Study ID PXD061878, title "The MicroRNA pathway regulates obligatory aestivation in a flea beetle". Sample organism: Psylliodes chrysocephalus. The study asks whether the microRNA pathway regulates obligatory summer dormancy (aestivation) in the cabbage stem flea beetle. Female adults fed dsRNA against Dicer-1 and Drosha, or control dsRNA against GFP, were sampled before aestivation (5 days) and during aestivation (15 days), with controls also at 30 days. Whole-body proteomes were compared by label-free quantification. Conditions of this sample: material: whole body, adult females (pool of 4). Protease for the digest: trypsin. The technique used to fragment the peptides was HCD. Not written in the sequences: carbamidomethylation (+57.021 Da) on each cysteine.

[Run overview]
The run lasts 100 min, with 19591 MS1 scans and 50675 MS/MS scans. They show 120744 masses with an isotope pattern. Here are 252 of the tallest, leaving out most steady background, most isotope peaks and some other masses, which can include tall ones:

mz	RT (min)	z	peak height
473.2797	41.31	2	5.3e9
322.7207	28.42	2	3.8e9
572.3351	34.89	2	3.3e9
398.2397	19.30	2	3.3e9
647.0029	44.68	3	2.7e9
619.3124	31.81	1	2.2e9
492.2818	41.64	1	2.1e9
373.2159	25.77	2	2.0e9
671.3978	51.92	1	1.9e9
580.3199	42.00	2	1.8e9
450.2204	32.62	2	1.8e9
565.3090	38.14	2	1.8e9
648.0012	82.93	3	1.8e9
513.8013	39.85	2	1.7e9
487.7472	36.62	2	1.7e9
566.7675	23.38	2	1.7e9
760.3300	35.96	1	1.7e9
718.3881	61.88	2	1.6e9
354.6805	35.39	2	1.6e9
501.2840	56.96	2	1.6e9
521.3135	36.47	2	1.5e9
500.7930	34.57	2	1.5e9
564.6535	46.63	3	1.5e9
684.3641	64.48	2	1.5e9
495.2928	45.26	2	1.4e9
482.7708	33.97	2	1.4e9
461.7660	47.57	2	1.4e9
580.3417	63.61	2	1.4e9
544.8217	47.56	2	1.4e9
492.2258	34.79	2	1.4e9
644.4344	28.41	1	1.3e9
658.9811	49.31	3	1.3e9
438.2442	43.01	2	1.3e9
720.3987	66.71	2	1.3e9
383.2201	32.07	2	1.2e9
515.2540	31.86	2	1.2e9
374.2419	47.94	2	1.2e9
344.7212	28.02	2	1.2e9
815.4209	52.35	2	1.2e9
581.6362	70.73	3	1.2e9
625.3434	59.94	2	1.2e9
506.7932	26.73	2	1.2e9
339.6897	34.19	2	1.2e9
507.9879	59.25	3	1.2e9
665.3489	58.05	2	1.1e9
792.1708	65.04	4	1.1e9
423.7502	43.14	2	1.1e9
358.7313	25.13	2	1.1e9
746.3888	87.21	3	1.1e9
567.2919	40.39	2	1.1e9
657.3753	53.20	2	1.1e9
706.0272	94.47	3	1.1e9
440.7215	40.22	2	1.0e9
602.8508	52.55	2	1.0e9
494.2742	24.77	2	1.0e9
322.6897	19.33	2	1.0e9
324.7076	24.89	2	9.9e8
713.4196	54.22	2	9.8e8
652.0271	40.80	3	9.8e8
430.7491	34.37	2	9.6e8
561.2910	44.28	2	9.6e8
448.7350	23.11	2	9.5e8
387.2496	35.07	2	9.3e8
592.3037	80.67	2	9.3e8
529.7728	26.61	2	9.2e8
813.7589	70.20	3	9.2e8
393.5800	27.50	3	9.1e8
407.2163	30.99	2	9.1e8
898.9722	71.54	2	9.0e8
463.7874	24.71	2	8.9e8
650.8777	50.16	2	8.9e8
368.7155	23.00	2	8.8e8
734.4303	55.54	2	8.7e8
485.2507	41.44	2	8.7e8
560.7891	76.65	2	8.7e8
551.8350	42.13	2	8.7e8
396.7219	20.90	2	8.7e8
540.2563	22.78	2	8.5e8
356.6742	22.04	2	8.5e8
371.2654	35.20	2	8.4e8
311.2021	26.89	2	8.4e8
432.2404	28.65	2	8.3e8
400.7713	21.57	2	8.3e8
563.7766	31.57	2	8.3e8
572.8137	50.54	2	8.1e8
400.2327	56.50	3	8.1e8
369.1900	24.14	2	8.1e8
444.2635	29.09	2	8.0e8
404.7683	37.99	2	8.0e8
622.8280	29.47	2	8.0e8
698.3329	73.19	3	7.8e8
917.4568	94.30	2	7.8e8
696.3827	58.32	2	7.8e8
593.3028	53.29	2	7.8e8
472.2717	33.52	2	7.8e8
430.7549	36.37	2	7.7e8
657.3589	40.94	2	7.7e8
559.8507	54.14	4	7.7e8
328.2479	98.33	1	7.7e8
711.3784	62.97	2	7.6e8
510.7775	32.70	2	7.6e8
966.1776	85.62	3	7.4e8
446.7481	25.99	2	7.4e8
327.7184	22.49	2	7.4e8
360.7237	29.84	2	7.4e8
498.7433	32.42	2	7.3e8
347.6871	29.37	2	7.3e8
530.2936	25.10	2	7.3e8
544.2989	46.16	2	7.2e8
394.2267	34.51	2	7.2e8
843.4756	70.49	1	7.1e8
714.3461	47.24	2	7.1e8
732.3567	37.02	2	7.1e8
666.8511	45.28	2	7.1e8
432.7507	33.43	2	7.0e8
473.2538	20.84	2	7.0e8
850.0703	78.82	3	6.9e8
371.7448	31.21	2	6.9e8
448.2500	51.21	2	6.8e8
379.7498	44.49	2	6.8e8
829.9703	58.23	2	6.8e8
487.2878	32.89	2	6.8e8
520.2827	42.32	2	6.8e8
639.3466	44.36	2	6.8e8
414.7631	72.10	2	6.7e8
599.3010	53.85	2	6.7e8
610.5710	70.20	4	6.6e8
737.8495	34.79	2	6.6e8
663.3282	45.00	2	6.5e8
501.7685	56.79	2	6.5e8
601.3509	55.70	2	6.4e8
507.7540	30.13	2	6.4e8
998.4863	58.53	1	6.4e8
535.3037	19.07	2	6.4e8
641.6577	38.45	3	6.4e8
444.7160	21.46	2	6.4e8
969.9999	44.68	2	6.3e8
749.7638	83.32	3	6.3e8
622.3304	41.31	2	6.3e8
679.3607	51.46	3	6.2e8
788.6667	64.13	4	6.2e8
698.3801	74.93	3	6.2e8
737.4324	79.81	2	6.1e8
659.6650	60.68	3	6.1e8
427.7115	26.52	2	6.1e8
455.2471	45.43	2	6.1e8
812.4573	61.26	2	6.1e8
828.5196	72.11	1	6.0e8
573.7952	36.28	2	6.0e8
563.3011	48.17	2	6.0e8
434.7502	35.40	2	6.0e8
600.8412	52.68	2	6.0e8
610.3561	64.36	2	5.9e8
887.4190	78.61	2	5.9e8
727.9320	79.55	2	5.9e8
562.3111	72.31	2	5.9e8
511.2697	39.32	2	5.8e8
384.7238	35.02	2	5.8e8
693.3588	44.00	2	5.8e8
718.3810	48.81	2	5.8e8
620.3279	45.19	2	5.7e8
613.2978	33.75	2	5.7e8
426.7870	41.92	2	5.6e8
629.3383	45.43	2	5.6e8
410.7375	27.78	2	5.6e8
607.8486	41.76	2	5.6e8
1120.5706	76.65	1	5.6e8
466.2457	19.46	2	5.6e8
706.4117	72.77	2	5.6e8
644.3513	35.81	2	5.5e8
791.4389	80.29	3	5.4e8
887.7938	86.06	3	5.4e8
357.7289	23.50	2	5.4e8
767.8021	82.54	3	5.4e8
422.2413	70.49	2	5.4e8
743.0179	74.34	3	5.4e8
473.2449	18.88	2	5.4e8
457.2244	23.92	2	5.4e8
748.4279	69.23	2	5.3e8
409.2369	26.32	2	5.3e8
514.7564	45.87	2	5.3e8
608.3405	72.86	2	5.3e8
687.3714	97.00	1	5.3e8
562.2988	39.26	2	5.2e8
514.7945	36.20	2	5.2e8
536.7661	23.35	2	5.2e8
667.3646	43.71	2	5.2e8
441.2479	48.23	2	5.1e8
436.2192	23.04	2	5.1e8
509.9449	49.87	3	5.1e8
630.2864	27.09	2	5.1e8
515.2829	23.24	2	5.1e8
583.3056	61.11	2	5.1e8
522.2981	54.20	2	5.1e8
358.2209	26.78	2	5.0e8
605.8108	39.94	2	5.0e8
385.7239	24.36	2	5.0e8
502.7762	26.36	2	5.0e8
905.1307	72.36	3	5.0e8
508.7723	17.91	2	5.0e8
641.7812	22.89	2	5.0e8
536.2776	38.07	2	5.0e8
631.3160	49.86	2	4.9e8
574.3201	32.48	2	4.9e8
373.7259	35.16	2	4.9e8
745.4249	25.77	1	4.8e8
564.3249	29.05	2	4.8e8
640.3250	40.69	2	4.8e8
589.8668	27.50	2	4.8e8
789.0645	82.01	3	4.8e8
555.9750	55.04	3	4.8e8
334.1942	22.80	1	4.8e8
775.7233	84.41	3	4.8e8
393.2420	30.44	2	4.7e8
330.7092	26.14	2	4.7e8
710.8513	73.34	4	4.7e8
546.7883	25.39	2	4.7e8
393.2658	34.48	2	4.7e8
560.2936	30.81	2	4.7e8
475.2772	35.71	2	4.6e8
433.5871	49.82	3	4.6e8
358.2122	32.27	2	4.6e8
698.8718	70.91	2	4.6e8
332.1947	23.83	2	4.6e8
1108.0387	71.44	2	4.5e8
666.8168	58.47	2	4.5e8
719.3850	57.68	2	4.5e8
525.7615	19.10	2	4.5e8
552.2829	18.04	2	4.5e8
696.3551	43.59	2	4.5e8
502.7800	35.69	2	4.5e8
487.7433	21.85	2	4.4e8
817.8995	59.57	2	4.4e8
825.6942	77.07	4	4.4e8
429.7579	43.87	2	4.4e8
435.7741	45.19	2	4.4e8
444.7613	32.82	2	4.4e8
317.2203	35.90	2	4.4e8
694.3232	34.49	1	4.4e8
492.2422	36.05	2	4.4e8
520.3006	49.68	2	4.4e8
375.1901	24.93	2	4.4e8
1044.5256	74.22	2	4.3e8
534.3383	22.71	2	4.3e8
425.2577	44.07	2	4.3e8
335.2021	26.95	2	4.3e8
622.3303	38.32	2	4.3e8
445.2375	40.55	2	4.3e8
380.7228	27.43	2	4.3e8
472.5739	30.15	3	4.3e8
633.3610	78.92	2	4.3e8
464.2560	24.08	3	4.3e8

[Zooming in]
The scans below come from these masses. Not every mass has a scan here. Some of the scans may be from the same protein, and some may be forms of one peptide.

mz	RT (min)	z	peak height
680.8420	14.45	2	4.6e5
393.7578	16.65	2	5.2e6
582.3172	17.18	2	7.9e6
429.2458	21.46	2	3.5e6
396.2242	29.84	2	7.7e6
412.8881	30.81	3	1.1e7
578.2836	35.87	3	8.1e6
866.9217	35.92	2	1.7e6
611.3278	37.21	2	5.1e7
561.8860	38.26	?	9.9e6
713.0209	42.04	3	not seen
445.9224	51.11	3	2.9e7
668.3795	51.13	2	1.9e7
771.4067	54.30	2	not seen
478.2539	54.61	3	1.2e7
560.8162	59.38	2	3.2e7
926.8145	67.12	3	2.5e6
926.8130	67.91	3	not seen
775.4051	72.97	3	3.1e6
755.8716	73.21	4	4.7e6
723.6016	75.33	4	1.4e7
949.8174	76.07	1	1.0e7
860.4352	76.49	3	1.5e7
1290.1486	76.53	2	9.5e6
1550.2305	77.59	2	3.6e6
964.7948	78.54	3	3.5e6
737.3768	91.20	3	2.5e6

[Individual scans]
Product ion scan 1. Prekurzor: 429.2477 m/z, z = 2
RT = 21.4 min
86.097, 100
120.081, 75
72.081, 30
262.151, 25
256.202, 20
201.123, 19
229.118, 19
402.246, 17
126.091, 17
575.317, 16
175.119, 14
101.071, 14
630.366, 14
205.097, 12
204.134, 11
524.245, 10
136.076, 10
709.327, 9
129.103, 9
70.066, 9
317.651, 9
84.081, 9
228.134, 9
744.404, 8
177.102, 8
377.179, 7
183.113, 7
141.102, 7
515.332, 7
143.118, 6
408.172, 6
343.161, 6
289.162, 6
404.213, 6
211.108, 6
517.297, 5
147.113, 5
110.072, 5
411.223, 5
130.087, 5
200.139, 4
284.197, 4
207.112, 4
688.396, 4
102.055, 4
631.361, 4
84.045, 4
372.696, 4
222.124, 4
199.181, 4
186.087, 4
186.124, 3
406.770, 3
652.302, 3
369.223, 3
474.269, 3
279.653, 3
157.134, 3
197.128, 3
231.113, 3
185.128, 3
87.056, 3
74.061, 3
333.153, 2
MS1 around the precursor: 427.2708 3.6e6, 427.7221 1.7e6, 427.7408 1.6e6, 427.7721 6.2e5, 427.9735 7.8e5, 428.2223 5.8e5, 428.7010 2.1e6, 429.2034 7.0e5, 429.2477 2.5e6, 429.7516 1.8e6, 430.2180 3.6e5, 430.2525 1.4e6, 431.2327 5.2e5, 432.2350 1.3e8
Assignment: INDIINR (very strong, 99%)
From: Coiled-coil domain-containing protein 25 (PSYICH_LOCUS6045, A0A9P0G9F1)
Peak identities: imm. L/I = 86.097, imm. N = 87.056, y_1 = 175.119, a_2 = 200.139, b_2-NH3 = 211.108, b_2 = 228.134, y_2 = 289.162, b_3 = 343.161, y_3 = 402.246, y_4 = 515.332, y_5 = 630.366, y_6 = 744.404
Further peaks fit a co-eluting peptide: FGQFDSR, charge 2, m/z 428.70; its peaks: b_2 = 205.097, y_2 = 262.151, b_3 = 333.153, y_3 = 377.179, y_4 = 524.245, y_5 = 652.302, y_6 = 709.327

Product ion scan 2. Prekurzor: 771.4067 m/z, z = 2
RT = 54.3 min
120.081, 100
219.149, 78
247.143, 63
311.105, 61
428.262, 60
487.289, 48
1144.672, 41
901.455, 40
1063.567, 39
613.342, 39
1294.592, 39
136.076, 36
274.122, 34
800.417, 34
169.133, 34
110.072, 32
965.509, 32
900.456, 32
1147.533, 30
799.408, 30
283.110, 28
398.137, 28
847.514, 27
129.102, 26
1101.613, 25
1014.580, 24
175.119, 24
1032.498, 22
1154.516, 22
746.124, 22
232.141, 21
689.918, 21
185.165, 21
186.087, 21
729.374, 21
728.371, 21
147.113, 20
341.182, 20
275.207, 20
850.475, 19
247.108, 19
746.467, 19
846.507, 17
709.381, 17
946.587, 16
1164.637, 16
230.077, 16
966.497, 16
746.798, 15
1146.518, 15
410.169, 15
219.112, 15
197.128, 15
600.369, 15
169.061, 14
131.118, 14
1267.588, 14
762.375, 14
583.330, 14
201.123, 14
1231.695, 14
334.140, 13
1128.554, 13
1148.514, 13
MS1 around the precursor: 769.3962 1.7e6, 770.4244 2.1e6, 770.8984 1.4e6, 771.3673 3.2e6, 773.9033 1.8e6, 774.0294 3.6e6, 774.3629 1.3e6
Assignment: M[+15.9949]YSPSQVGAFVLVK (weak, 60%)
From: Heat shock 70 kDa protein cognate 5 (PSYICH_LOCUS1423, A0A9P0G7L8), if the peptide is right
Peak identities: imm. F = 120.081, y_1-H2O = 129.102, imm. Y = 136.076, y_1 = 147.113, b_2-CH4SO = 247.108, a_2 = 283.110, b_2 = 311.105, b_3-CH4SO = 334.140, b_3 = 398.137, y_11 = 1144.672, y_12 = 1231.695

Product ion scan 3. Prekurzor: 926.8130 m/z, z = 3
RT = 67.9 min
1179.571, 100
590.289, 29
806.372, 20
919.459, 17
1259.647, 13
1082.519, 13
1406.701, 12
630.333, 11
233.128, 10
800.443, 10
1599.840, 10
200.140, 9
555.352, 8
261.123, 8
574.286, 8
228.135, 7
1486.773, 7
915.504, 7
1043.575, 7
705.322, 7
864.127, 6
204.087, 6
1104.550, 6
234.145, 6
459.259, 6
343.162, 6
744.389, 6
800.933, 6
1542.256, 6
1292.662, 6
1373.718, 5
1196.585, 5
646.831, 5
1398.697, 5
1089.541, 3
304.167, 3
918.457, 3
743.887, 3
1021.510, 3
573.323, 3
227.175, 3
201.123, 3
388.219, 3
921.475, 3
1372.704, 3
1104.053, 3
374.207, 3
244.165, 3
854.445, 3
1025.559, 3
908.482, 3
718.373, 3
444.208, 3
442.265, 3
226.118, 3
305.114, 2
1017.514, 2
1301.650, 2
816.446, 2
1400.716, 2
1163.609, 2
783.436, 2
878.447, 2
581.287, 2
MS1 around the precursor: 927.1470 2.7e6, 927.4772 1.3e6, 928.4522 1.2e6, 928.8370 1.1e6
Assignment: AKIELSSSVQTDINLPYLTMDASGPK (very strong, 99%)
From: Heat shock 70 kDa protein cognate 5 (PSYICH_LOCUS1423, A0A9P0G7L8)
Peak identities: b_2 = 200.140, internal LS = 201.123, internal VQ = 228.135, internal PY-CO = 233.128, y_2 = 244.165, internal PY = 261.123, internal DIN = 343.162, internal LPY = 374.207, y_4 = 388.219, b_4 = 442.265, internal VQTD = 444.208, y_5 = 459.259, b_5 = 555.352, y_6 = 574.286, y_11-H2O++ = 581.287, y_11++ = 590.289, b_12++ = 630.333, y_12++ = 646.831, y_7 = 705.322, b_14++ = 743.887, b_15++ = 800.443, y_8 = 806.372, b_8 = 816.446, b_9 = 915.504, y_9 = 919.459, b_17-H2O++ = 921.475, b_10-H2O = 1025.559, b_10 = 1043.575, y_10 = 1082.519, y_11 = 1179.571, b_12 = 1259.647, y_12 = 1292.662, y_13 = 1406.701, b_14 = 1486.773, b_15 = 1599.840

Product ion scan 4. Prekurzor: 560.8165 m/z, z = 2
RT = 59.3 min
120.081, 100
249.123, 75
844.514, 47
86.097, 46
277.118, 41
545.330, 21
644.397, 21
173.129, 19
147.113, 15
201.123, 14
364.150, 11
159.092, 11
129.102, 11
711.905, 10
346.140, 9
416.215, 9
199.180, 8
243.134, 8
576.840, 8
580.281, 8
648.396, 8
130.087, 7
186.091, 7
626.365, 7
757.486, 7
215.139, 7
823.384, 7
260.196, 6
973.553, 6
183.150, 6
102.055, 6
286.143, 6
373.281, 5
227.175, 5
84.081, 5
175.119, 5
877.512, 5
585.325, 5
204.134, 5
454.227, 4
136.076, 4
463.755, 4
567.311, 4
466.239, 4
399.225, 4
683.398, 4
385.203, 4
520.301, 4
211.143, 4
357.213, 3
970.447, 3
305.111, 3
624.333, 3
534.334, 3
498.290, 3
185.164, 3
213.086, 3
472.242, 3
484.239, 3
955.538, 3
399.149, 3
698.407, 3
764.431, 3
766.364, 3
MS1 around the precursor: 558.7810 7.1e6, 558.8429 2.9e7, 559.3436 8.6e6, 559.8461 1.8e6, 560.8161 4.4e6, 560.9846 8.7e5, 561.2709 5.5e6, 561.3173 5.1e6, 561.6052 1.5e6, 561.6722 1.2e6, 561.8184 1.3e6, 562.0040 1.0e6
Assignment: FESLVGDLIK (very strong, 99%)
From: Heat shock 70 kDa protein cognate 5 (PSYICH_LOCUS1423, A0A9P0G7L8)
Peak identities: imm. K-NH3 = 84.081, imm. L/I = 86.097, imm. E = 102.055, imm. F = 120.081, y_1-H2O = 129.102, y_1-NH3 = 130.087, y_1 = 147.113, internal SL-CO = 173.129, internal LI-CO = 199.180, internal SL = 201.123, internal LI = 227.175, a_2 = 249.123, y_2 = 260.196, b_2 = 277.118, b_3-H2O = 346.140, internal SLVG = 357.213, b_3 = 364.150, y_3 = 373.281, internal GDLI = 399.225, y_5 = 545.330, y_6 = 644.397, y_7 = 757.486, y_8 = 844.514, y_9-H2O = 955.538, y_9 = 973.553

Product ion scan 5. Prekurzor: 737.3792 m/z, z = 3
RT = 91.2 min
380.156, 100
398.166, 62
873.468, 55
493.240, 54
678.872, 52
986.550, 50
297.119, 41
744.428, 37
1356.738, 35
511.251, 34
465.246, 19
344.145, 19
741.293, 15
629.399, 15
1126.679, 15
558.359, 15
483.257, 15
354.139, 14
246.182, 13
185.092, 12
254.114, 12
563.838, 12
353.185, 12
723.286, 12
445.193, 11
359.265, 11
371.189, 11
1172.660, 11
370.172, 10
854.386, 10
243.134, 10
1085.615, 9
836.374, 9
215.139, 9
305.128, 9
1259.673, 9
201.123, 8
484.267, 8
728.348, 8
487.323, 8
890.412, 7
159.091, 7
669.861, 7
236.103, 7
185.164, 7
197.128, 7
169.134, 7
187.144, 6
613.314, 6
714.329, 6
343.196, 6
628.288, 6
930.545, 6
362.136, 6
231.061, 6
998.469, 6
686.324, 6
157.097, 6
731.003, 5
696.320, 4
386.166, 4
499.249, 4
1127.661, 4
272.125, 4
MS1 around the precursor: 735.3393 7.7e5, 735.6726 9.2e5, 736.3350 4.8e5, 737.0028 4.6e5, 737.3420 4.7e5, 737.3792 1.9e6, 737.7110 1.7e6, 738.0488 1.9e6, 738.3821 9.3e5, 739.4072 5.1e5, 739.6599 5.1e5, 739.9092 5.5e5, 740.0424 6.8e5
Assignment: [-17.0265]-QGQTIDDIPSSVLEDAAQLVK (very strong, 99%)
From: Coiled-coil domain-containing protein 25 (PSYICH_LOCUS6045, A0A9P0G9F1)
Peak identities: internal PS-CO = 157.097, internal PS = 185.092, internal TI-CO = 187.144, internal TI-H2O = 197.128, internal TI = 215.139, internal DD = 231.061, internal LE = 243.134, y_2 = 246.182, internal PSS-H2O = 254.114, internal PSS = 272.125, b_3 = 297.119, internal QTI = 343.196, internal IDD = 344.145, y_3 = 359.265, a_4 = 370.172, internal PSSV = 371.189, b_4-H2O = 380.156, internal DAAQ = 386.166, b_4 = 398.166, internal TIDD = 445.193, a_5 = 483.257, y_4 = 487.323, b_5-H2O = 493.240, b_5 = 511.251, y_5 = 558.359, internal PSSVLE = 613.314, y_6 = 629.399, y_13-H2O++ = 669.861, y_13++ = 678.872, b_7-H2O = 723.286, y_7 = 744.428, b_8-H2O = 836.374, b_8 = 854.386, y_8 = 873.468, y_9 = 986.550, y_10 = 1085.615, y_11 = 1172.660, y_12 = 1259.673, y_13 = 1356.738

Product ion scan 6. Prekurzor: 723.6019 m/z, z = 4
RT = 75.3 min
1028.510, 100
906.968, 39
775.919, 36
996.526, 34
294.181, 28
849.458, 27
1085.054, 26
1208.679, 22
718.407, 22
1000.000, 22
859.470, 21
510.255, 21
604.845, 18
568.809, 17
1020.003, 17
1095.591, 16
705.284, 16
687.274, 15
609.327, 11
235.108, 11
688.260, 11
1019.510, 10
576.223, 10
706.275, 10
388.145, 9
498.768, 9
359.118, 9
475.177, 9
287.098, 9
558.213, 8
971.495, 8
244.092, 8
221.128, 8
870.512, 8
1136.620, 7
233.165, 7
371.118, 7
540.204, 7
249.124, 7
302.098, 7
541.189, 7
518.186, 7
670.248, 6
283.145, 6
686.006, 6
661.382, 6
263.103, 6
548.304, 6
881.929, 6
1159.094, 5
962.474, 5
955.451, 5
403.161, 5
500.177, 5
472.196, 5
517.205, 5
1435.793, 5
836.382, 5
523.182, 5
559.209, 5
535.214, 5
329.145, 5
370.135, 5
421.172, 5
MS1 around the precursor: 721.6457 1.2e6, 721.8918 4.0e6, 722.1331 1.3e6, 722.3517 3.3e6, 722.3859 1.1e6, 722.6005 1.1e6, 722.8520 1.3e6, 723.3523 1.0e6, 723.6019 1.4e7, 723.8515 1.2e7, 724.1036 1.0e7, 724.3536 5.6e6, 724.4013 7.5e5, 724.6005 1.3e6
Assignment: STNGDTFLGGEDFDNILVHHLVSEFK (very strong, 99%)
From: Heat shock 70 kDa protein cognate 5 (PSYICH_LOCUS1423, A0A9P0G7L8)
Peak identities: internal TF-CO = 221.128, internal DF-CO = 235.108, internal GGE = 244.092, internal TF = 249.124, internal DF = 263.103, internal NGD = 287.098, y_2 = 294.181, internal GED = 302.098, internal GGED = 359.118, internal TNGD = 388.145, internal GDTF = 421.172, b_5 = 475.177, y_8++ = 498.768, y_4 = 510.255, y_9++ = 548.304, b_6-H2O = 558.213, b_6-NH3 = 559.209, b_6 = 576.223, y_10++ = 604.845, y_5 = 609.327, y_11++ = 661.382, y_18+++ = 686.006, b_7-H2O = 705.284, b_7-NH3 = 706.275, y_12++ = 718.407, y_13++ = 775.919, b_8 = 836.382, y_14++ = 849.458, y_7 = 859.470, y_15++ = 906.968, y_16-H2O++ = 962.474, y_16++ = 971.495, y_8 = 996.526, y_17++ = 1000.000, y_18-H2O++ = 1019.510, y_18-NH3++ = 1020.003, y_18++ = 1028.510, y_19++ = 1085.054, y_9 = 1095.591, y_10 = 1208.679, y_12 = 1435.793

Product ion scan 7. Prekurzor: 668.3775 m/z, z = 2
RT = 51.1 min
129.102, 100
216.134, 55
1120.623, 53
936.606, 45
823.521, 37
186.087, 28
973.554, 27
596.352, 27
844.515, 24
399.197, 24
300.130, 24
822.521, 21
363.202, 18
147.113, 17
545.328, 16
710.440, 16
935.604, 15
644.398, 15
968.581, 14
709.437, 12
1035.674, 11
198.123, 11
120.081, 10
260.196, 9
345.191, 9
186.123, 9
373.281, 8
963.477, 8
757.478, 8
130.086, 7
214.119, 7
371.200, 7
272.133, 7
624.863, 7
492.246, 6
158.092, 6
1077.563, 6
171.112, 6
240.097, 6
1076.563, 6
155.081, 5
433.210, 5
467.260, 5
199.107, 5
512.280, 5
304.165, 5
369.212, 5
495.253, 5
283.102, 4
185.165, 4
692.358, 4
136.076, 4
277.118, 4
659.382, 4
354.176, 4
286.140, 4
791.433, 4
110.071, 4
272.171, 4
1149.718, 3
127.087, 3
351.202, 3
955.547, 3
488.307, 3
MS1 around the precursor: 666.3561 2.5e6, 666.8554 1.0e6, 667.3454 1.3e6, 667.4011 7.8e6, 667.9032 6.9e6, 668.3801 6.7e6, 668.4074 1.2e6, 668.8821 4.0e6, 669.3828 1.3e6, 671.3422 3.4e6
Compared with scan 4, this peptide measures about 215.12 Da heavier. The peaks in common include that scan's y_1, y_2, y_3, y_5, y_6, y_7, y_8 and y_9. Moved by the same mass: scan 4's b_2 to 492.246 (b_4 here).
Assignment: SKFESLVGDLIK (very strong, 99%)
From: Heat shock 70 kDa protein cognate 5 (PSYICH_LOCUS1423, A0A9P0G7L8)
Peak identities: imm. F = 120.081, y_1-H2O = 129.102, y_1-NH3 = 130.086, y_1 = 147.113, b_2-H2O = 198.123, b_2-NH3 = 199.107, b_2 = 216.134, y_2 = 260.196, internal GDL = 286.140, b_3-H2O = 345.191, b_3 = 363.202, y_3 = 373.281, y_4 = 488.307, b_4 = 492.246, y_5 = 545.328, y_11++ = 624.863, y_6 = 644.398, b_6 = 692.358, y_7 = 757.478, b_7 = 791.433, y_8 = 844.515, y_9-H2O = 955.547, b_9 = 963.477, y_9 = 973.554, b_10 = 1076.563, b_10 M+1 = 1077.563, y_10 = 1120.623
Further peaks fit a co-eluting peptide: NANVIIIPAGVPR, charge 2, m/z 667.40; its peaks: b_2 = 186.087, y_2 = 272.171, b_3 = 300.130, b_4 = 399.197, b_5 = 512.280, y_6 = 596.352, y_7 = 709.437, y_8 = 822.521, y_9 = 935.604

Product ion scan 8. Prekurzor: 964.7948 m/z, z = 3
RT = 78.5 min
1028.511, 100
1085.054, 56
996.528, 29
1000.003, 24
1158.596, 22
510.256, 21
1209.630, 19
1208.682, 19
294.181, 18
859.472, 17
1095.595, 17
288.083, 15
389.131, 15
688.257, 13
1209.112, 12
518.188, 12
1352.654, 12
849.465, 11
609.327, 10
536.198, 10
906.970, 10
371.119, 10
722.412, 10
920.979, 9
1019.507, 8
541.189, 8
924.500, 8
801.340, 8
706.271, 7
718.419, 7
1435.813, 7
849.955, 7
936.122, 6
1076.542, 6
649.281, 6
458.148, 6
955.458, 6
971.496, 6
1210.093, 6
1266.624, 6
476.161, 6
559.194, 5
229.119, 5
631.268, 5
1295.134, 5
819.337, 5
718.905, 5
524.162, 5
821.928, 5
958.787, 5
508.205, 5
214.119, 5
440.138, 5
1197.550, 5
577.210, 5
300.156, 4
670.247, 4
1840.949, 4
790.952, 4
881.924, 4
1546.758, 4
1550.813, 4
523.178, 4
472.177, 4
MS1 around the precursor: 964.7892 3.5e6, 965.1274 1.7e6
Relative to scan 6, this peptide measures about 0.98 Da heavier. The peaks in common include that scan's y_12, y_12++, y_14++, y_15++, y_16++, y_17++, y_18++ and y_19++. Shifted by that mass: that scan's b_5 to 476.161, b_6 to 577.210.
Assignment: STN[+0.9840]GDTFLGGEDFDNILVHHLVSEFK (very strong, 98%)
From: Heat shock 70 kDa protein cognate 5 (PSYICH_LOCUS1423, A0A9P0G7L8)
Peak identities: internal N[+0.9840]GD = 288.083, y_2 = 294.181, internal TN[+0.9840]GD = 389.131, b_5-H2O = 458.148, b_5 = 476.161, y_4 = 510.256, b_6-H2O = 559.194, b_6 = 577.210, y_5 = 609.327, b_7-H2O = 706.271, y_12++ = 718.419, y_6 = 722.412, y_14++ = 849.465, y_7 = 859.472, y_15++ = 906.970, prec-H2O+++ = 958.787, y_16++ = 971.496, y_8 = 996.528, y_17++ = 1000.003, y_18-H2O++ = 1019.507, y_18++ = 1028.511, y_19-NH3++ = 1076.542, y_19++ = 1085.054, y_9 = 1095.595, y_20++ = 1158.596, y_10 = 1208.682, y_21++ = 1209.112, y_22++ = 1266.624, y_23++ = 1295.134, y_24++ = 1352.654, y_12 = 1435.813, y_13 = 1550.813

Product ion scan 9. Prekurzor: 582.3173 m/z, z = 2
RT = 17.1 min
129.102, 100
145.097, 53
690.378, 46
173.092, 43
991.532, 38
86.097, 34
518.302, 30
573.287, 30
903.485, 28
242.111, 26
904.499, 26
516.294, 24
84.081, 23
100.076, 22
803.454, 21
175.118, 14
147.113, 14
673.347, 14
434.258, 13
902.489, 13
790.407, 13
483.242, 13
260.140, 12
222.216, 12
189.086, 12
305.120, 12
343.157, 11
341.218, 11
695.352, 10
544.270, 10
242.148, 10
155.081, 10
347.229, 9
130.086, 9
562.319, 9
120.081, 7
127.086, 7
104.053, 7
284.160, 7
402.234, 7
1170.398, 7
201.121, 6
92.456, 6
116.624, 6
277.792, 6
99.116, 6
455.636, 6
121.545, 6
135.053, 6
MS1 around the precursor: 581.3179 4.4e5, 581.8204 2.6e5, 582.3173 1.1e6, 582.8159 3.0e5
Assignment: ATSTLQQSSLK (very strong, 99%)
From: Heat shock 70 kDa protein cognate 5 (PSYICH_LOCUS1423, A0A9P0G7L8)
Peak identities: imm. K-NH3 = 84.081, imm. L/I = 86.097, y_1-H2O = 129.102, y_1-NH3 = 130.086, a_2 = 145.097, y_1 = 147.113, b_2-H2O = 155.081, b_2 = 173.092, internal TS = 189.086, internal SL = 201.121, b_3-H2O = 242.111, internal LQ = 242.148, b_4-H2O = 343.157, y_3 = 347.229, y_7++ = 402.234, y_4 = 434.258, y_5 = 562.319, y_6-NH3 = 673.347, y_6 = 690.378, y_7 = 803.454, y_8 = 904.499, y_9 = 991.532

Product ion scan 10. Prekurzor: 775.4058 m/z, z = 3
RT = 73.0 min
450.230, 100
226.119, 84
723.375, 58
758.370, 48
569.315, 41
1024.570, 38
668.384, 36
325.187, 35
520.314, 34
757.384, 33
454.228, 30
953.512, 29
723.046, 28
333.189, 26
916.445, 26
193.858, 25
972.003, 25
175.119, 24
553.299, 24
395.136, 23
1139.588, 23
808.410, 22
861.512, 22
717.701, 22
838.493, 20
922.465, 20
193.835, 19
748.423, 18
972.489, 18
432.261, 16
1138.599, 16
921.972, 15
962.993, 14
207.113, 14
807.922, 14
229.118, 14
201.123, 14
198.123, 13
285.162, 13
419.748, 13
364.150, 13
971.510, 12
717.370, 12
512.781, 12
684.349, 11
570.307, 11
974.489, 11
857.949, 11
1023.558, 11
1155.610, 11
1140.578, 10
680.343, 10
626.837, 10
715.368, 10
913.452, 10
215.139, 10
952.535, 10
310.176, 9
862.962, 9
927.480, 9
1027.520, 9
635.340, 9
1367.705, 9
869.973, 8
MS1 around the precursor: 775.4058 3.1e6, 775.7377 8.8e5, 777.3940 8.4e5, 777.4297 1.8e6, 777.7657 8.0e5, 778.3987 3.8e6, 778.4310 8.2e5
Assignment: GVPQVEVTFDIDAN[+0.9840]GIVHVSAR (strong, 90%)
From: Heat shock 70 kDa protein cognate 5 (PSYICH_LOCUS1423, A0A9P0G7L8)
Peak identities: y_1 = 175.119, y_5++ = 285.162, internal VPQ = 325.187, y_3 = 333.189, internal TFD = 364.150, y_8++ = 419.748, y_4 = 432.261, internal PQVE = 454.228, y_10++ = 512.781, internal PQVEV = 553.299, y_5 = 569.315, y_12++ = 626.837, y_6 = 668.384, y_13++ = 684.349, y_20+++ = 723.375, y_15++ = 808.410, y_8 = 838.493, y_16++ = 857.949, y_17-H2O++ = 913.452, y_17++ = 922.465, y_9 = 953.512, y_18-H2O++ = 962.993, y_18++ = 972.003, y_19-NH3++ = 1027.520, y_11 = 1139.588, y_13 = 1367.705

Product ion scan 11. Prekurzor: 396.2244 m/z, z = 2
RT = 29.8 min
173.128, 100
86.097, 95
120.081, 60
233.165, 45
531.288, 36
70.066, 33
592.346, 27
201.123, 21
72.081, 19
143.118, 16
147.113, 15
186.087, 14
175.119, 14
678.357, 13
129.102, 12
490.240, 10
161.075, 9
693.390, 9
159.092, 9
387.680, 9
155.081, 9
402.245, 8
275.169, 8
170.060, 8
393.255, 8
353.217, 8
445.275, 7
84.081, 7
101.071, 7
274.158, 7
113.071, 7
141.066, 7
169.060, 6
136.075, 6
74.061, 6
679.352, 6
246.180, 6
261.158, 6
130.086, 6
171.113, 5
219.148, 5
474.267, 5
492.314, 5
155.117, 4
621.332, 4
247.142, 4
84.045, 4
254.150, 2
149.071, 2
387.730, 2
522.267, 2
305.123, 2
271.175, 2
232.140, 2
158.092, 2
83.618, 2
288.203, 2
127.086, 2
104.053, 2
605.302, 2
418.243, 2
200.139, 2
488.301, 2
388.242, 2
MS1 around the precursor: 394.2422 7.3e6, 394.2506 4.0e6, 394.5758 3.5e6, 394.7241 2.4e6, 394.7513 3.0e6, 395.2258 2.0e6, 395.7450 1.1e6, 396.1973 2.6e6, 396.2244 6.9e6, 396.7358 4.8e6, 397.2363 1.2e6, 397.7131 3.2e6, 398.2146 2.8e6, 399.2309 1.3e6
Assignment: LGFVNNK (moderate, 75%)
From: RNA helicase (PSYICH_LOCUS13345, A0A9P0DBK0), if the peptide is right
Peak identities: imm. V = 72.081, imm. K-NH3 = 84.081, imm. L/I = 86.097, imm. F = 120.081, y_1-H2O = 129.102, y_1-NH3 = 130.086, a_2 = 143.118, y_1 = 147.113, b_2 = 171.113, y_2 = 261.158, y_4 = 474.267, b_5 = 531.288, y_5 = 621.332, y_6 = 678.357

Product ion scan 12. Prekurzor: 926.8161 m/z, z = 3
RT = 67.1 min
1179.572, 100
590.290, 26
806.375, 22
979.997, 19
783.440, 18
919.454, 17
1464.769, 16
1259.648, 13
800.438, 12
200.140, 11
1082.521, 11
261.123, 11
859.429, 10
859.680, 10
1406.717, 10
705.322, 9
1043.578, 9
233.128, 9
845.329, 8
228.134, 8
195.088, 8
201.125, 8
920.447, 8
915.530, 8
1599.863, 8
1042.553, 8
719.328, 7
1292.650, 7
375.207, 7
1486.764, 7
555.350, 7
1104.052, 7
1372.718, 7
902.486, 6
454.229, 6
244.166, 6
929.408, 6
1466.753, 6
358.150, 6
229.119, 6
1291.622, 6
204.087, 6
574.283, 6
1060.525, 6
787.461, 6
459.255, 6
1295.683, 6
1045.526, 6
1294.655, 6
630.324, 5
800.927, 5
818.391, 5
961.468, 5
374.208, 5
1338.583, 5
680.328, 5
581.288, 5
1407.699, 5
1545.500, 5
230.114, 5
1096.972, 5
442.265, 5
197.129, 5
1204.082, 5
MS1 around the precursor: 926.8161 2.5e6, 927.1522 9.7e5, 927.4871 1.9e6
Same precursor as scan 3. Recurring here: scan 3's y_7, y_8, y_9, y_10, y_11, y_11++, y_12 and y_13.
Assignment: AKIELSSSVQTDINLPYLTMDASGPK (very strong, 99%)
From: Heat shock 70 kDa protein cognate 5 (PSYICH_LOCUS1423, A0A9P0G7L8)
Peak identities: b_2 = 200.140, internal LS = 201.125, internal VQ = 228.134, internal DI = 229.119, internal QT = 230.114, internal PY-CO = 233.128, y_2 = 244.166, internal PY = 261.123, internal LPY = 374.208, b_4 = 442.265, y_5 = 459.255, b_5 = 555.350, y_6 = 574.283, y_11-H2O++ = 581.288, y_11++ = 590.290, b_12++ = 630.324, y_7 = 705.322, b_15++ = 800.438, y_8 = 806.375, y_16-H2O++ = 859.429, y_9 = 919.454, b_10 = 1043.578, y_20-NH3++ = 1060.525, y_10 = 1082.521, y_11 = 1179.572, b_12 = 1259.648, y_12 = 1292.650, b_13 = 1372.718, y_13 = 1406.717, b_14 = 1486.764, b_15 = 1599.863

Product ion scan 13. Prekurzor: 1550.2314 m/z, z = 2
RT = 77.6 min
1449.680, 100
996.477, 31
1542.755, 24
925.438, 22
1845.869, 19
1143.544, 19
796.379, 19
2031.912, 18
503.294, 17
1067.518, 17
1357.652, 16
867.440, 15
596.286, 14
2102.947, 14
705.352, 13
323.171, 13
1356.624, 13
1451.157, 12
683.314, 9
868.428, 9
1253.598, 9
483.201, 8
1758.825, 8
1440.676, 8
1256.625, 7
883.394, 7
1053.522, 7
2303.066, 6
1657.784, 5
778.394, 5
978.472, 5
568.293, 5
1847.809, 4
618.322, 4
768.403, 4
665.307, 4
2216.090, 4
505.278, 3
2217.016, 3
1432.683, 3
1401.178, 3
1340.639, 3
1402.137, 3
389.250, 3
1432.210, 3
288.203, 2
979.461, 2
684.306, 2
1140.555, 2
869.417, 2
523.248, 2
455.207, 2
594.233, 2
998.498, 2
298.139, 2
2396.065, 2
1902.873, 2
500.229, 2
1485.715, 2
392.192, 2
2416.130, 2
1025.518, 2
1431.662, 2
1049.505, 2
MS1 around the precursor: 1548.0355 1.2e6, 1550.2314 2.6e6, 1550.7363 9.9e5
Assignment: no reliable match

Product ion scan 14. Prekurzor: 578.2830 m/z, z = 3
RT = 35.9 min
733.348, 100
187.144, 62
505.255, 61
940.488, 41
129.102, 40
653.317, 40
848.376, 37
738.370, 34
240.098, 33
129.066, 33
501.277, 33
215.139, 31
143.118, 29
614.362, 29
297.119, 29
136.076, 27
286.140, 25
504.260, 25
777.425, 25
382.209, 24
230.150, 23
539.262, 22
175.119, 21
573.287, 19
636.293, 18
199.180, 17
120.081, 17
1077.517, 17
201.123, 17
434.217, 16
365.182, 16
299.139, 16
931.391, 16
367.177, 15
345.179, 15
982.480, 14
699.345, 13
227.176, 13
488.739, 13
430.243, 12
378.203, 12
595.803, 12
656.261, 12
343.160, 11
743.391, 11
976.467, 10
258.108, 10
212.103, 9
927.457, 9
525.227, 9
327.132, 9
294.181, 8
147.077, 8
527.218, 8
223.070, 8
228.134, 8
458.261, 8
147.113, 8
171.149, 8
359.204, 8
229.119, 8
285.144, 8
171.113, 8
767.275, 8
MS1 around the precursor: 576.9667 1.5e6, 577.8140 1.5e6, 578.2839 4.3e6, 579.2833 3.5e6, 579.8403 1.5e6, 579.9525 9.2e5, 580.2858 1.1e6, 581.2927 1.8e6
Assignment: EQGIDITKDPMAMQR (very strong, 99%)
From: Heat shock 70 kDa protein cognate 5 (PSYICH_LOCUS1423, A0A9P0G7L8)
Peak identities: y_1 = 175.119, b_2-H2O = 240.098, b_2 = 258.108, internal GID = 286.140, b_3-H2O = 297.119, internal TKD = 345.179, y_6++ = 367.177, y_3 = 434.217, internal DITK = 458.261, y_8++ = 488.739, y_4 = 505.255, b_5-H2O = 525.227, y_9++ = 539.262, y_10++ = 595.803, y_5 = 636.293, y_11++ = 653.317, y_6 = 733.348, y_13++ = 738.370, y_7 = 848.376, y_8 = 976.467, b_9-H2O = 982.480, y_9 = 1077.517

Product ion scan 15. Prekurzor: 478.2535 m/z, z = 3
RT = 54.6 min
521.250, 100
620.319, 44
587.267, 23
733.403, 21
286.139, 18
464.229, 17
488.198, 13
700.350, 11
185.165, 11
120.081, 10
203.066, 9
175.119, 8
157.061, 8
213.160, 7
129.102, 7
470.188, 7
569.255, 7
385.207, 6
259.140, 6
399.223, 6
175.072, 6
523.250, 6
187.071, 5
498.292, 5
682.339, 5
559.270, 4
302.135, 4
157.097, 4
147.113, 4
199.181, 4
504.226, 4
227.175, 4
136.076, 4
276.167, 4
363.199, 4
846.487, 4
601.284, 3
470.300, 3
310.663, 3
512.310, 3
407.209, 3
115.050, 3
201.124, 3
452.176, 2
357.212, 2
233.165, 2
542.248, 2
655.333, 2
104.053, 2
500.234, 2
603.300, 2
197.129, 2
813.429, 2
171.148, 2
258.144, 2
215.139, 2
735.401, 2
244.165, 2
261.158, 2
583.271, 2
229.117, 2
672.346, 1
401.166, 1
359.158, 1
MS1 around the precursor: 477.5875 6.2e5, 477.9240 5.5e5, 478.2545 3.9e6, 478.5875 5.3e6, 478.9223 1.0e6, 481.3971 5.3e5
Assignment: SDVGEVILVGGMTR (very strong, 99%)
From: Heat shock 70 kDa protein cognate 5 (PSYICH_LOCUS1423, A0A9P0G7L8)
Peak identities: imm. M = 104.053, internal GG = 115.050, internal VG-CO = 129.102, internal VG = 157.097, a_2 = 175.072, y_1 = 175.119, internal VI-CO = 185.165, internal GE = 187.071, internal IL-CO = 199.181, internal EV-CO = 201.124, b_2 = 203.066, internal VI = 213.160, internal IL = 227.175, internal EV = 229.117, y_2-NH3 = 259.140, y_2 = 276.167, internal VGE = 286.139, b_3 = 302.135, y_6++ = 310.663, b_4 = 359.158, internal VGEV = 385.207, internal GEVI = 399.223, internal DVGE = 401.166, y_3 = 407.209, y_4 = 464.229, b_5-H2O = 470.188, b_5 = 488.198, y_5-NH3 = 504.226, y_5 = 521.250, a_6 = 559.270, b_6-H2O = 569.255, b_6 = 587.267, y_6 = 620.319, b_7-H2O = 682.339, b_7 = 700.350, y_7 = 733.403, b_8 = 813.429, y_8 = 846.487

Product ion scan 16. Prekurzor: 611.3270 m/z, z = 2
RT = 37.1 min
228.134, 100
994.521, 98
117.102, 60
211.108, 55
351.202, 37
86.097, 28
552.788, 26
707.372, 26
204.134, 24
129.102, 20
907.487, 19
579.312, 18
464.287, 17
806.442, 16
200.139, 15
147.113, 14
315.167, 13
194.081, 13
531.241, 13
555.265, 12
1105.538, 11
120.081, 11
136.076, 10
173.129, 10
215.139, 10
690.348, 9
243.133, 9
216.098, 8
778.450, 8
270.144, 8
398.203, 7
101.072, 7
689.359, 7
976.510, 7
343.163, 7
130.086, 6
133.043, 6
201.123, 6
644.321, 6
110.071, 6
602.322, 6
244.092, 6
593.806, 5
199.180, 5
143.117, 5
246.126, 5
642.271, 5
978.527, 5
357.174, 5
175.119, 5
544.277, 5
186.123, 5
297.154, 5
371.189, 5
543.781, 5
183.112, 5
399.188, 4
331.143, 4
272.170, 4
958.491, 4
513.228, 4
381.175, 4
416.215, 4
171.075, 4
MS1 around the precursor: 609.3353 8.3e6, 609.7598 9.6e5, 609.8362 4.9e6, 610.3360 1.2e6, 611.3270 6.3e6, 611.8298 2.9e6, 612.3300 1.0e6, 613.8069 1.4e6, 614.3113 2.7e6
Assignment: VQSTVQDIFGK (very strong, 99%)
From: Heat shock 70 kDa protein cognate 5 (PSYICH_LOCUS1423, A0A9P0G7L8)
Peak identities: imm. L/I = 86.097, imm. Q = 101.072, imm. F = 120.081, y_1-H2O = 129.102, y_1-NH3 = 130.086, y_1 = 147.113, internal TV-CO = 173.129, internal TV-H2O = 183.112, y_2-H2O = 186.123, a_2 = 200.139, internal TV = 201.123, y_2 = 204.134, b_2-NH3 = 211.108, internal QS = 216.098, b_2 = 228.134, internal QD = 244.092, b_3-H2O = 297.154, b_3 = 315.167, internal VQD = 343.163, y_3 = 351.202, internal QDI = 357.174, b_4-H2O = 398.203, b_4-NH3 = 399.188, b_4 = 416.215, y_4 = 464.287, y_10-H2O++ = 552.788, y_5 = 579.312, prec-H2O++ = 602.322, y_6-H2O = 689.359, y_6-NH3 = 690.348, y_6 = 707.372, y_7 = 806.442, y_8 = 907.487, y_9-H2O = 976.510, y_9 = 994.521

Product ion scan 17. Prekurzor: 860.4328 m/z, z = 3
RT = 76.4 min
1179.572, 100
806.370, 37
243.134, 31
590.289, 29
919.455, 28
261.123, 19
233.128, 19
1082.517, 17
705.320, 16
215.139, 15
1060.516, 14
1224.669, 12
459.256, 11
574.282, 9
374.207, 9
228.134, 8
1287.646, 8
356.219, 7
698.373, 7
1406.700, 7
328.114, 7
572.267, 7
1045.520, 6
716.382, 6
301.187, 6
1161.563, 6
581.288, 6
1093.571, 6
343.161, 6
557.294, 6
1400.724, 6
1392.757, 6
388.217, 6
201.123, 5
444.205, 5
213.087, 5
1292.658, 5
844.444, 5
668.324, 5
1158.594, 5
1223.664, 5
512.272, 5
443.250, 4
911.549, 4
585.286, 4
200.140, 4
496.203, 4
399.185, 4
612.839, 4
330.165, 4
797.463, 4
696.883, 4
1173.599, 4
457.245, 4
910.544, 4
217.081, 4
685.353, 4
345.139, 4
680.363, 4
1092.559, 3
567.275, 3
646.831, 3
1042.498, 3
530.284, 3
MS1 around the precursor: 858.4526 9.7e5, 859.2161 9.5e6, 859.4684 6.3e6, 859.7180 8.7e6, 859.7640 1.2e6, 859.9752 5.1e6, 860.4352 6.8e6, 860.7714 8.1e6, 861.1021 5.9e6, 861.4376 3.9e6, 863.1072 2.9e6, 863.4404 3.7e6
Against scan 3, the neutral mass is about 199.14 Da lighter. Recurring here: that scan's y_8, y_9, y_10, y_11, y_11++, y_12, y_12++ and y_13. Moved by the same mass: that scan's b_5 to 356.219 (b_3 here), b_10 to 844.444 (b_8 here), b_12 to 1060.516 (b_10 here), b_14 to 1287.646 (b_12 here), b_15 to 1400.724 (b_13 here).
Assignment: IELSSSVQTDINLPYLTMDASGPK (very strong, 99%)
From: Heat shock 70 kDa protein cognate 5 (PSYICH_LOCUS1423, A0A9P0G7L8)
Peak identities: internal VQ-CO = 200.140, internal LS = 201.123, a_2 = 215.139, internal TD = 217.081, internal VQ = 228.134, internal PY-CO = 233.128, b_2 = 243.134, internal PY = 261.123, y_3 = 301.187, internal ELS = 330.165, internal DIN = 343.161, internal QTD = 345.139, b_3 = 356.219, internal LPY = 374.207, y_4 = 388.217, b_4 = 443.250, y_5 = 459.256, b_5-H2O = 512.272, b_5 = 530.284, y_6 = 574.282, y_11-H2O++ = 581.288, y_11++ = 590.289, y_12++ = 646.831, b_7-H2O = 698.373, y_7 = 705.320, b_7 = 716.382, y_8 = 806.370, b_8 = 844.444, y_9 = 919.455, b_10-H2O = 1042.498, b_10 = 1060.516, y_10 = 1082.517, y_11-H2O = 1161.563, b_11 = 1173.599, y_11 = 1179.572, b_12 = 1287.646, y_12 = 1292.658, b_13 = 1400.724, y_13 = 1406.700

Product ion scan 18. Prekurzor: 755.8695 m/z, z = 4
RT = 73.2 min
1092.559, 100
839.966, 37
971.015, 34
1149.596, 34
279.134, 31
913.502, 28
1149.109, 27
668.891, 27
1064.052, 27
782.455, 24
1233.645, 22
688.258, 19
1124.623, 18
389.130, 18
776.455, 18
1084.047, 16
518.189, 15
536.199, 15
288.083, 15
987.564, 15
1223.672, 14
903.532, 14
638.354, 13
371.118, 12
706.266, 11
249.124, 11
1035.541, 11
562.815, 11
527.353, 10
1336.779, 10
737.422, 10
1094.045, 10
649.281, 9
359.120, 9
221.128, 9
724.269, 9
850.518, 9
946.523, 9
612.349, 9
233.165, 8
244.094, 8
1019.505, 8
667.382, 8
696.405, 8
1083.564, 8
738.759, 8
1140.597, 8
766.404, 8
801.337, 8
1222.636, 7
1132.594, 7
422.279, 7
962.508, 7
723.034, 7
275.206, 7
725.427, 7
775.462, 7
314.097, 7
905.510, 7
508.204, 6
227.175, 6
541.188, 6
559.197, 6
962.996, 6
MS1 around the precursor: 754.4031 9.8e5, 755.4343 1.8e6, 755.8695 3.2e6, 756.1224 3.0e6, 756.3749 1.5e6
Compared with scan 8, this peptide measures about 128.09 Da heavier. Shifted by that mass: that scan's y_2 to 422.279 (y_3 here), y_4 to 638.354 (y_5 here), y_5 to 737.422 (y_6 here), y_7 to 987.564 (y_8 here), y_8 to 1124.623 (y_9 here).
Assignment: STN[+0.9840]GDTFLGGEDFDNILVHHLVSEFKK (strong, 90%)
From: Heat shock 70 kDa protein cognate 5 (PSYICH_LOCUS1423, A0A9P0G7L8)
Peak identities: internal TF-CO = 221.128, internal IL = 227.175, internal GGE = 244.094, internal TF = 249.124, y_2 = 275.206, internal N[+0.9840]GD = 288.083, internal GGED = 359.120, internal TN[+0.9840]GD = 389.130, y_3 = 422.279, b_6-H2O = 559.197, y_9++ = 562.815, y_10++ = 612.349, y_5 = 638.354, y_11++ = 668.891, b_7-H2O = 706.266, b_7 = 724.269, y_12++ = 725.427, y_6 = 737.422, y_20+++ = 766.404, y_13++ = 782.455, y_14++ = 839.966, y_15++ = 913.502, y_16-NH3++ = 962.508, y_16++ = 971.015, y_8 = 987.564, y_17++ = 1035.541, y_18++ = 1064.052, y_19-H2O++ = 1083.564, y_19-NH3++ = 1084.047, y_19++ = 1092.559, y_9 = 1124.623, y_20-NH3++ = 1140.597, y_20++ = 1149.109, y_21++ = 1222.636, y_11 = 1336.779

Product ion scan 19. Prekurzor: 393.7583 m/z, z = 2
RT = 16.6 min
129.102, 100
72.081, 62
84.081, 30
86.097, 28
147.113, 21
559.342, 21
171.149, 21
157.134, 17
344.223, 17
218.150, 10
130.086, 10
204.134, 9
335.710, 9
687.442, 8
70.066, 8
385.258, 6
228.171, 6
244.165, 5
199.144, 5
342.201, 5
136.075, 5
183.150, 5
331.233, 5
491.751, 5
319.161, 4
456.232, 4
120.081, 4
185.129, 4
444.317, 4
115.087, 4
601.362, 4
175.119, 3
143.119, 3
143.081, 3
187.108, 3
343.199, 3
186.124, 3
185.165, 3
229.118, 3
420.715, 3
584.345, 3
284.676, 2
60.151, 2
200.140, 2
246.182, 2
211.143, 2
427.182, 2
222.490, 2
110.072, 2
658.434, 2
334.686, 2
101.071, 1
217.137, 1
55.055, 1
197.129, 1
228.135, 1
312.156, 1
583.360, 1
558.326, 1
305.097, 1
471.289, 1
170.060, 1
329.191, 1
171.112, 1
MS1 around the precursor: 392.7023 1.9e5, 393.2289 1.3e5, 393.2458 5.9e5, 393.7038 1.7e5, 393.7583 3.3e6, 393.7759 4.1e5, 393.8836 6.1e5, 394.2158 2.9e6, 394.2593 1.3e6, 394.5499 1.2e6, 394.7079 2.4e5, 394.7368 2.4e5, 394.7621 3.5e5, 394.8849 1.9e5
Assignment: VKDLLAK (strong, 90%)
From: Heat shock 70 kDa protein cognate 5 (PSYICH_LOCUS1423, A0A9P0G7L8)
Peak identities: imm. V = 72.081, imm. K-NH3 = 84.081, imm. L/I = 86.097, y_1-H2O = 129.102, y_1-NH3 = 130.086, y_1 = 147.113, internal LA-CO = 157.134, internal LA = 185.129, y_2-H2O = 200.140, b_2-NH3 = 211.143, y_2 = 218.150, b_2 = 228.171, internal DL = 229.118, y_3 = 331.233, y_6-NH3++ = 335.710, internal DLL = 342.201, b_3 = 343.199, y_6++ = 344.223, y_4 = 444.317, y_5 = 559.342, y_6 = 687.442

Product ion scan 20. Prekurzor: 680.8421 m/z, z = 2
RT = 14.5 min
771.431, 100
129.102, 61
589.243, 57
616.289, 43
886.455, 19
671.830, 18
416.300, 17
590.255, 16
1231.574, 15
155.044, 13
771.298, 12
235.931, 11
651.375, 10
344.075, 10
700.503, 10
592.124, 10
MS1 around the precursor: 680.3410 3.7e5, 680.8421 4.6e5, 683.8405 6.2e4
Assignment: KDETDPEEIRK with an M+1 precursor (strong, 90%)
From: Heat shock 70 kDa protein cognate 5 (PSYICH_LOCUS1423, A0A9P0G7L8)
Peak identities: y_1-H2O = 129.102, y_3 = 416.300, b_5 = 589.243, y_10++ = 616.289, prec-NH3++ = 671.830, y_6 = 771.431, y_7 = 886.455, y_10 = 1231.574

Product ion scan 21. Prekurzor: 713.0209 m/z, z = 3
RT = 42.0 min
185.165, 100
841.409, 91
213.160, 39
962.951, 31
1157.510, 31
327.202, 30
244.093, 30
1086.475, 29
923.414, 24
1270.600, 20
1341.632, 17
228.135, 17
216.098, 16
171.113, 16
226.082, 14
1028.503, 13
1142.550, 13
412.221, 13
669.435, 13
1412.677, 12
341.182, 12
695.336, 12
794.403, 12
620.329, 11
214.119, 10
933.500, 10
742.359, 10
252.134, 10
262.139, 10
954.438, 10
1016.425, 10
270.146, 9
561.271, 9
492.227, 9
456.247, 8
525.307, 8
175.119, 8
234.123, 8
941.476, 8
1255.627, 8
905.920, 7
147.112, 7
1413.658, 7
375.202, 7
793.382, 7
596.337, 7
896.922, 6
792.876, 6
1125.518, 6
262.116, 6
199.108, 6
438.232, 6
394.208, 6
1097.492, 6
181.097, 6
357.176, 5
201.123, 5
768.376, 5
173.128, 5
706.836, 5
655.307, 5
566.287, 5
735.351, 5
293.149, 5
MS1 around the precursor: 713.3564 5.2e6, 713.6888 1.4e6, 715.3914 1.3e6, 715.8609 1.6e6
Assignment: VINEPTAAALAYGMDKTEDK (very strong, 99%)
From: Heat shock 70 kDa protein cognate 5 (PSYICH_LOCUS1423, A0A9P0G7L8)
Peak identities: y_1 = 147.112, internal PT-CO = 171.113, internal PT-H2O = 181.097, a_2 = 185.165, internal PT = 199.108, b_2 = 213.160, internal AAA = 214.119, internal NE-CO = 216.098, internal NE-H2O = 226.082, internal IN = 228.135, internal NE = 244.093, internal PTA-H2O = 252.134, y_2 = 262.139, internal PTA = 270.146, b_3 = 327.202, internal PTAA = 341.182, internal INE = 357.176, internal PTAAA = 412.221, b_4-H2O = 438.232, b_4 = 456.247, y_4 = 492.227, y_5 = 620.329, y_13++ = 706.836, y_6 = 735.351, y_14++ = 742.359, y_15++ = 792.876, y_15++ M+1 = 793.382, y_16++ = 841.409, y_17-H2O++ = 896.922, y_17++ = 905.920, y_8 = 923.414, y_18-NH3++ = 954.438, y_18++ = 962.951, y_9 = 1086.475, y_10 = 1157.510, y_11 = 1270.600, y_12 = 1341.632, y_13 = 1412.677

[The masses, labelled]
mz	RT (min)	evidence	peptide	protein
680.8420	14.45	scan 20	KDETDPEEIRK with an M+1 precursor	Heat shock 70 kDa protein cognate 5 (A0A9P0G7L8)
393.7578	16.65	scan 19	VKDLLAK	Heat shock 70 kDa protein cognate 5 (A0A9P0G7L8)
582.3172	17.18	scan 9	ATSTLQQSSLK	Heat shock 70 kDa protein cognate 5 (A0A9P0G7L8)
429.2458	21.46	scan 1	INDIINR	Coiled-coil domain-containing protein 25 (A0A9P0G9F1)
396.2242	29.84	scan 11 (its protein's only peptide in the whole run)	LGFVNNK (uncertain)	RNA helicase (A0A9P0DBK0), if the peptide is right (rests on one peptide)
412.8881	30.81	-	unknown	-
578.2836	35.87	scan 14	EQGIDITKDPMAMQR	Heat shock 70 kDa protein cognate 5 (A0A9P0G7L8)
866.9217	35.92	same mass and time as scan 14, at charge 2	EQGIDITKDPMAMQR	Heat shock 70 kDa protein cognate 5 (A0A9P0G7L8)
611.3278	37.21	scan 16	VQSTVQDIFGK	Heat shock 70 kDa protein cognate 5 (A0A9P0G7L8)
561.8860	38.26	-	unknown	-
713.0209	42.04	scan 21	VINEPTAAALAYGMDKTEDK	Heat shock 70 kDa protein cognate 5 (A0A9P0G7L8)
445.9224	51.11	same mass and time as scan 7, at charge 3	SKFESLVGDLIK	Heat shock 70 kDa protein cognate 5 (A0A9P0G7L8)
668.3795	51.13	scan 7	SKFESLVGDLIK	Heat shock 70 kDa protein cognate 5 (A0A9P0G7L8)
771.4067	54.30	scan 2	M[+15.9949]YSPSQVGAFVLVK (uncertain)	Heat shock 70 kDa protein cognate 5 (A0A9P0G7L8), if the peptide is right
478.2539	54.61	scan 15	SDVGEVILVGGMTR	Heat shock 70 kDa protein cognate 5 (A0A9P0G7L8)
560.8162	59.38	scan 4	FESLVGDLIK	Heat shock 70 kDa protein cognate 5 (A0A9P0G7L8)
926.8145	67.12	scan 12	AKIELSSSVQTDINLPYLTMDASGPK	Heat shock 70 kDa protein cognate 5 (A0A9P0G7L8)
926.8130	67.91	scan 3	AKIELSSSVQTDINLPYLTMDASGPK	Heat shock 70 kDa protein cognate 5 (A0A9P0G7L8)
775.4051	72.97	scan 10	GVPQVEVTFDIDAN[+0.9840]GIVHVSAR	Heat shock 70 kDa protein cognate 5 (A0A9P0G7L8)
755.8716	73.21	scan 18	STN[+0.9840]GDTFLGGEDFDNILVHHLVSEFKK	Heat shock 70 kDa protein cognate 5 (A0A9P0G7L8)
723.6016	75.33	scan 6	STNGDTFLGGEDFDNILVHHLVSEFK	Heat shock 70 kDa protein cognate 5 (A0A9P0G7L8)
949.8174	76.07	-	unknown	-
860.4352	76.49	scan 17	IELSSSVQTDINLPYLTMDASGPK	Heat shock 70 kDa protein cognate 5 (A0A9P0G7L8)
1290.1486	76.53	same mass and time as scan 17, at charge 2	IELSSSVQTDINLPYLTMDASGPK	Heat shock 70 kDa protein cognate 5 (A0A9P0G7L8)
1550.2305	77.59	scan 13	unknown	-
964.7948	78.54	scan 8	STN[+0.9840]GDTFLGGEDFDNILVHHLVSEFK	Heat shock 70 kDa protein cognate 5 (A0A9P0G7L8)
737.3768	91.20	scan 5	[-17.0265]-QGQTIDDIPSSVLEDAAQLVK	Coiled-coil domain-containing protein 25 (A0A9P0G9F1)

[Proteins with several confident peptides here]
- Scans 1 and 5: 2 peptides of Coiled-coil domain-containing protein 25 (PSYICH_LOCUS6045, A0A9P0G9F1). These scans cover residues 55-75 and 125-131 of its 207 residues.
- Scans 3, 4, 6, 7, 8, 9, 10, 12, 14, 15, 16, 17, 18, 19, 20 and 21: 14 peptides of Heat shock 70 kDa protein cognate 5 (PSYICH_LOCUS1423, A0A9P0G7L8). These scans cover residues 225-244, 272-313, 321-346, 355-366, 384-397, 401-411, 520-541 and 624-652 of its 700 residues. Scan 2 may belong here too.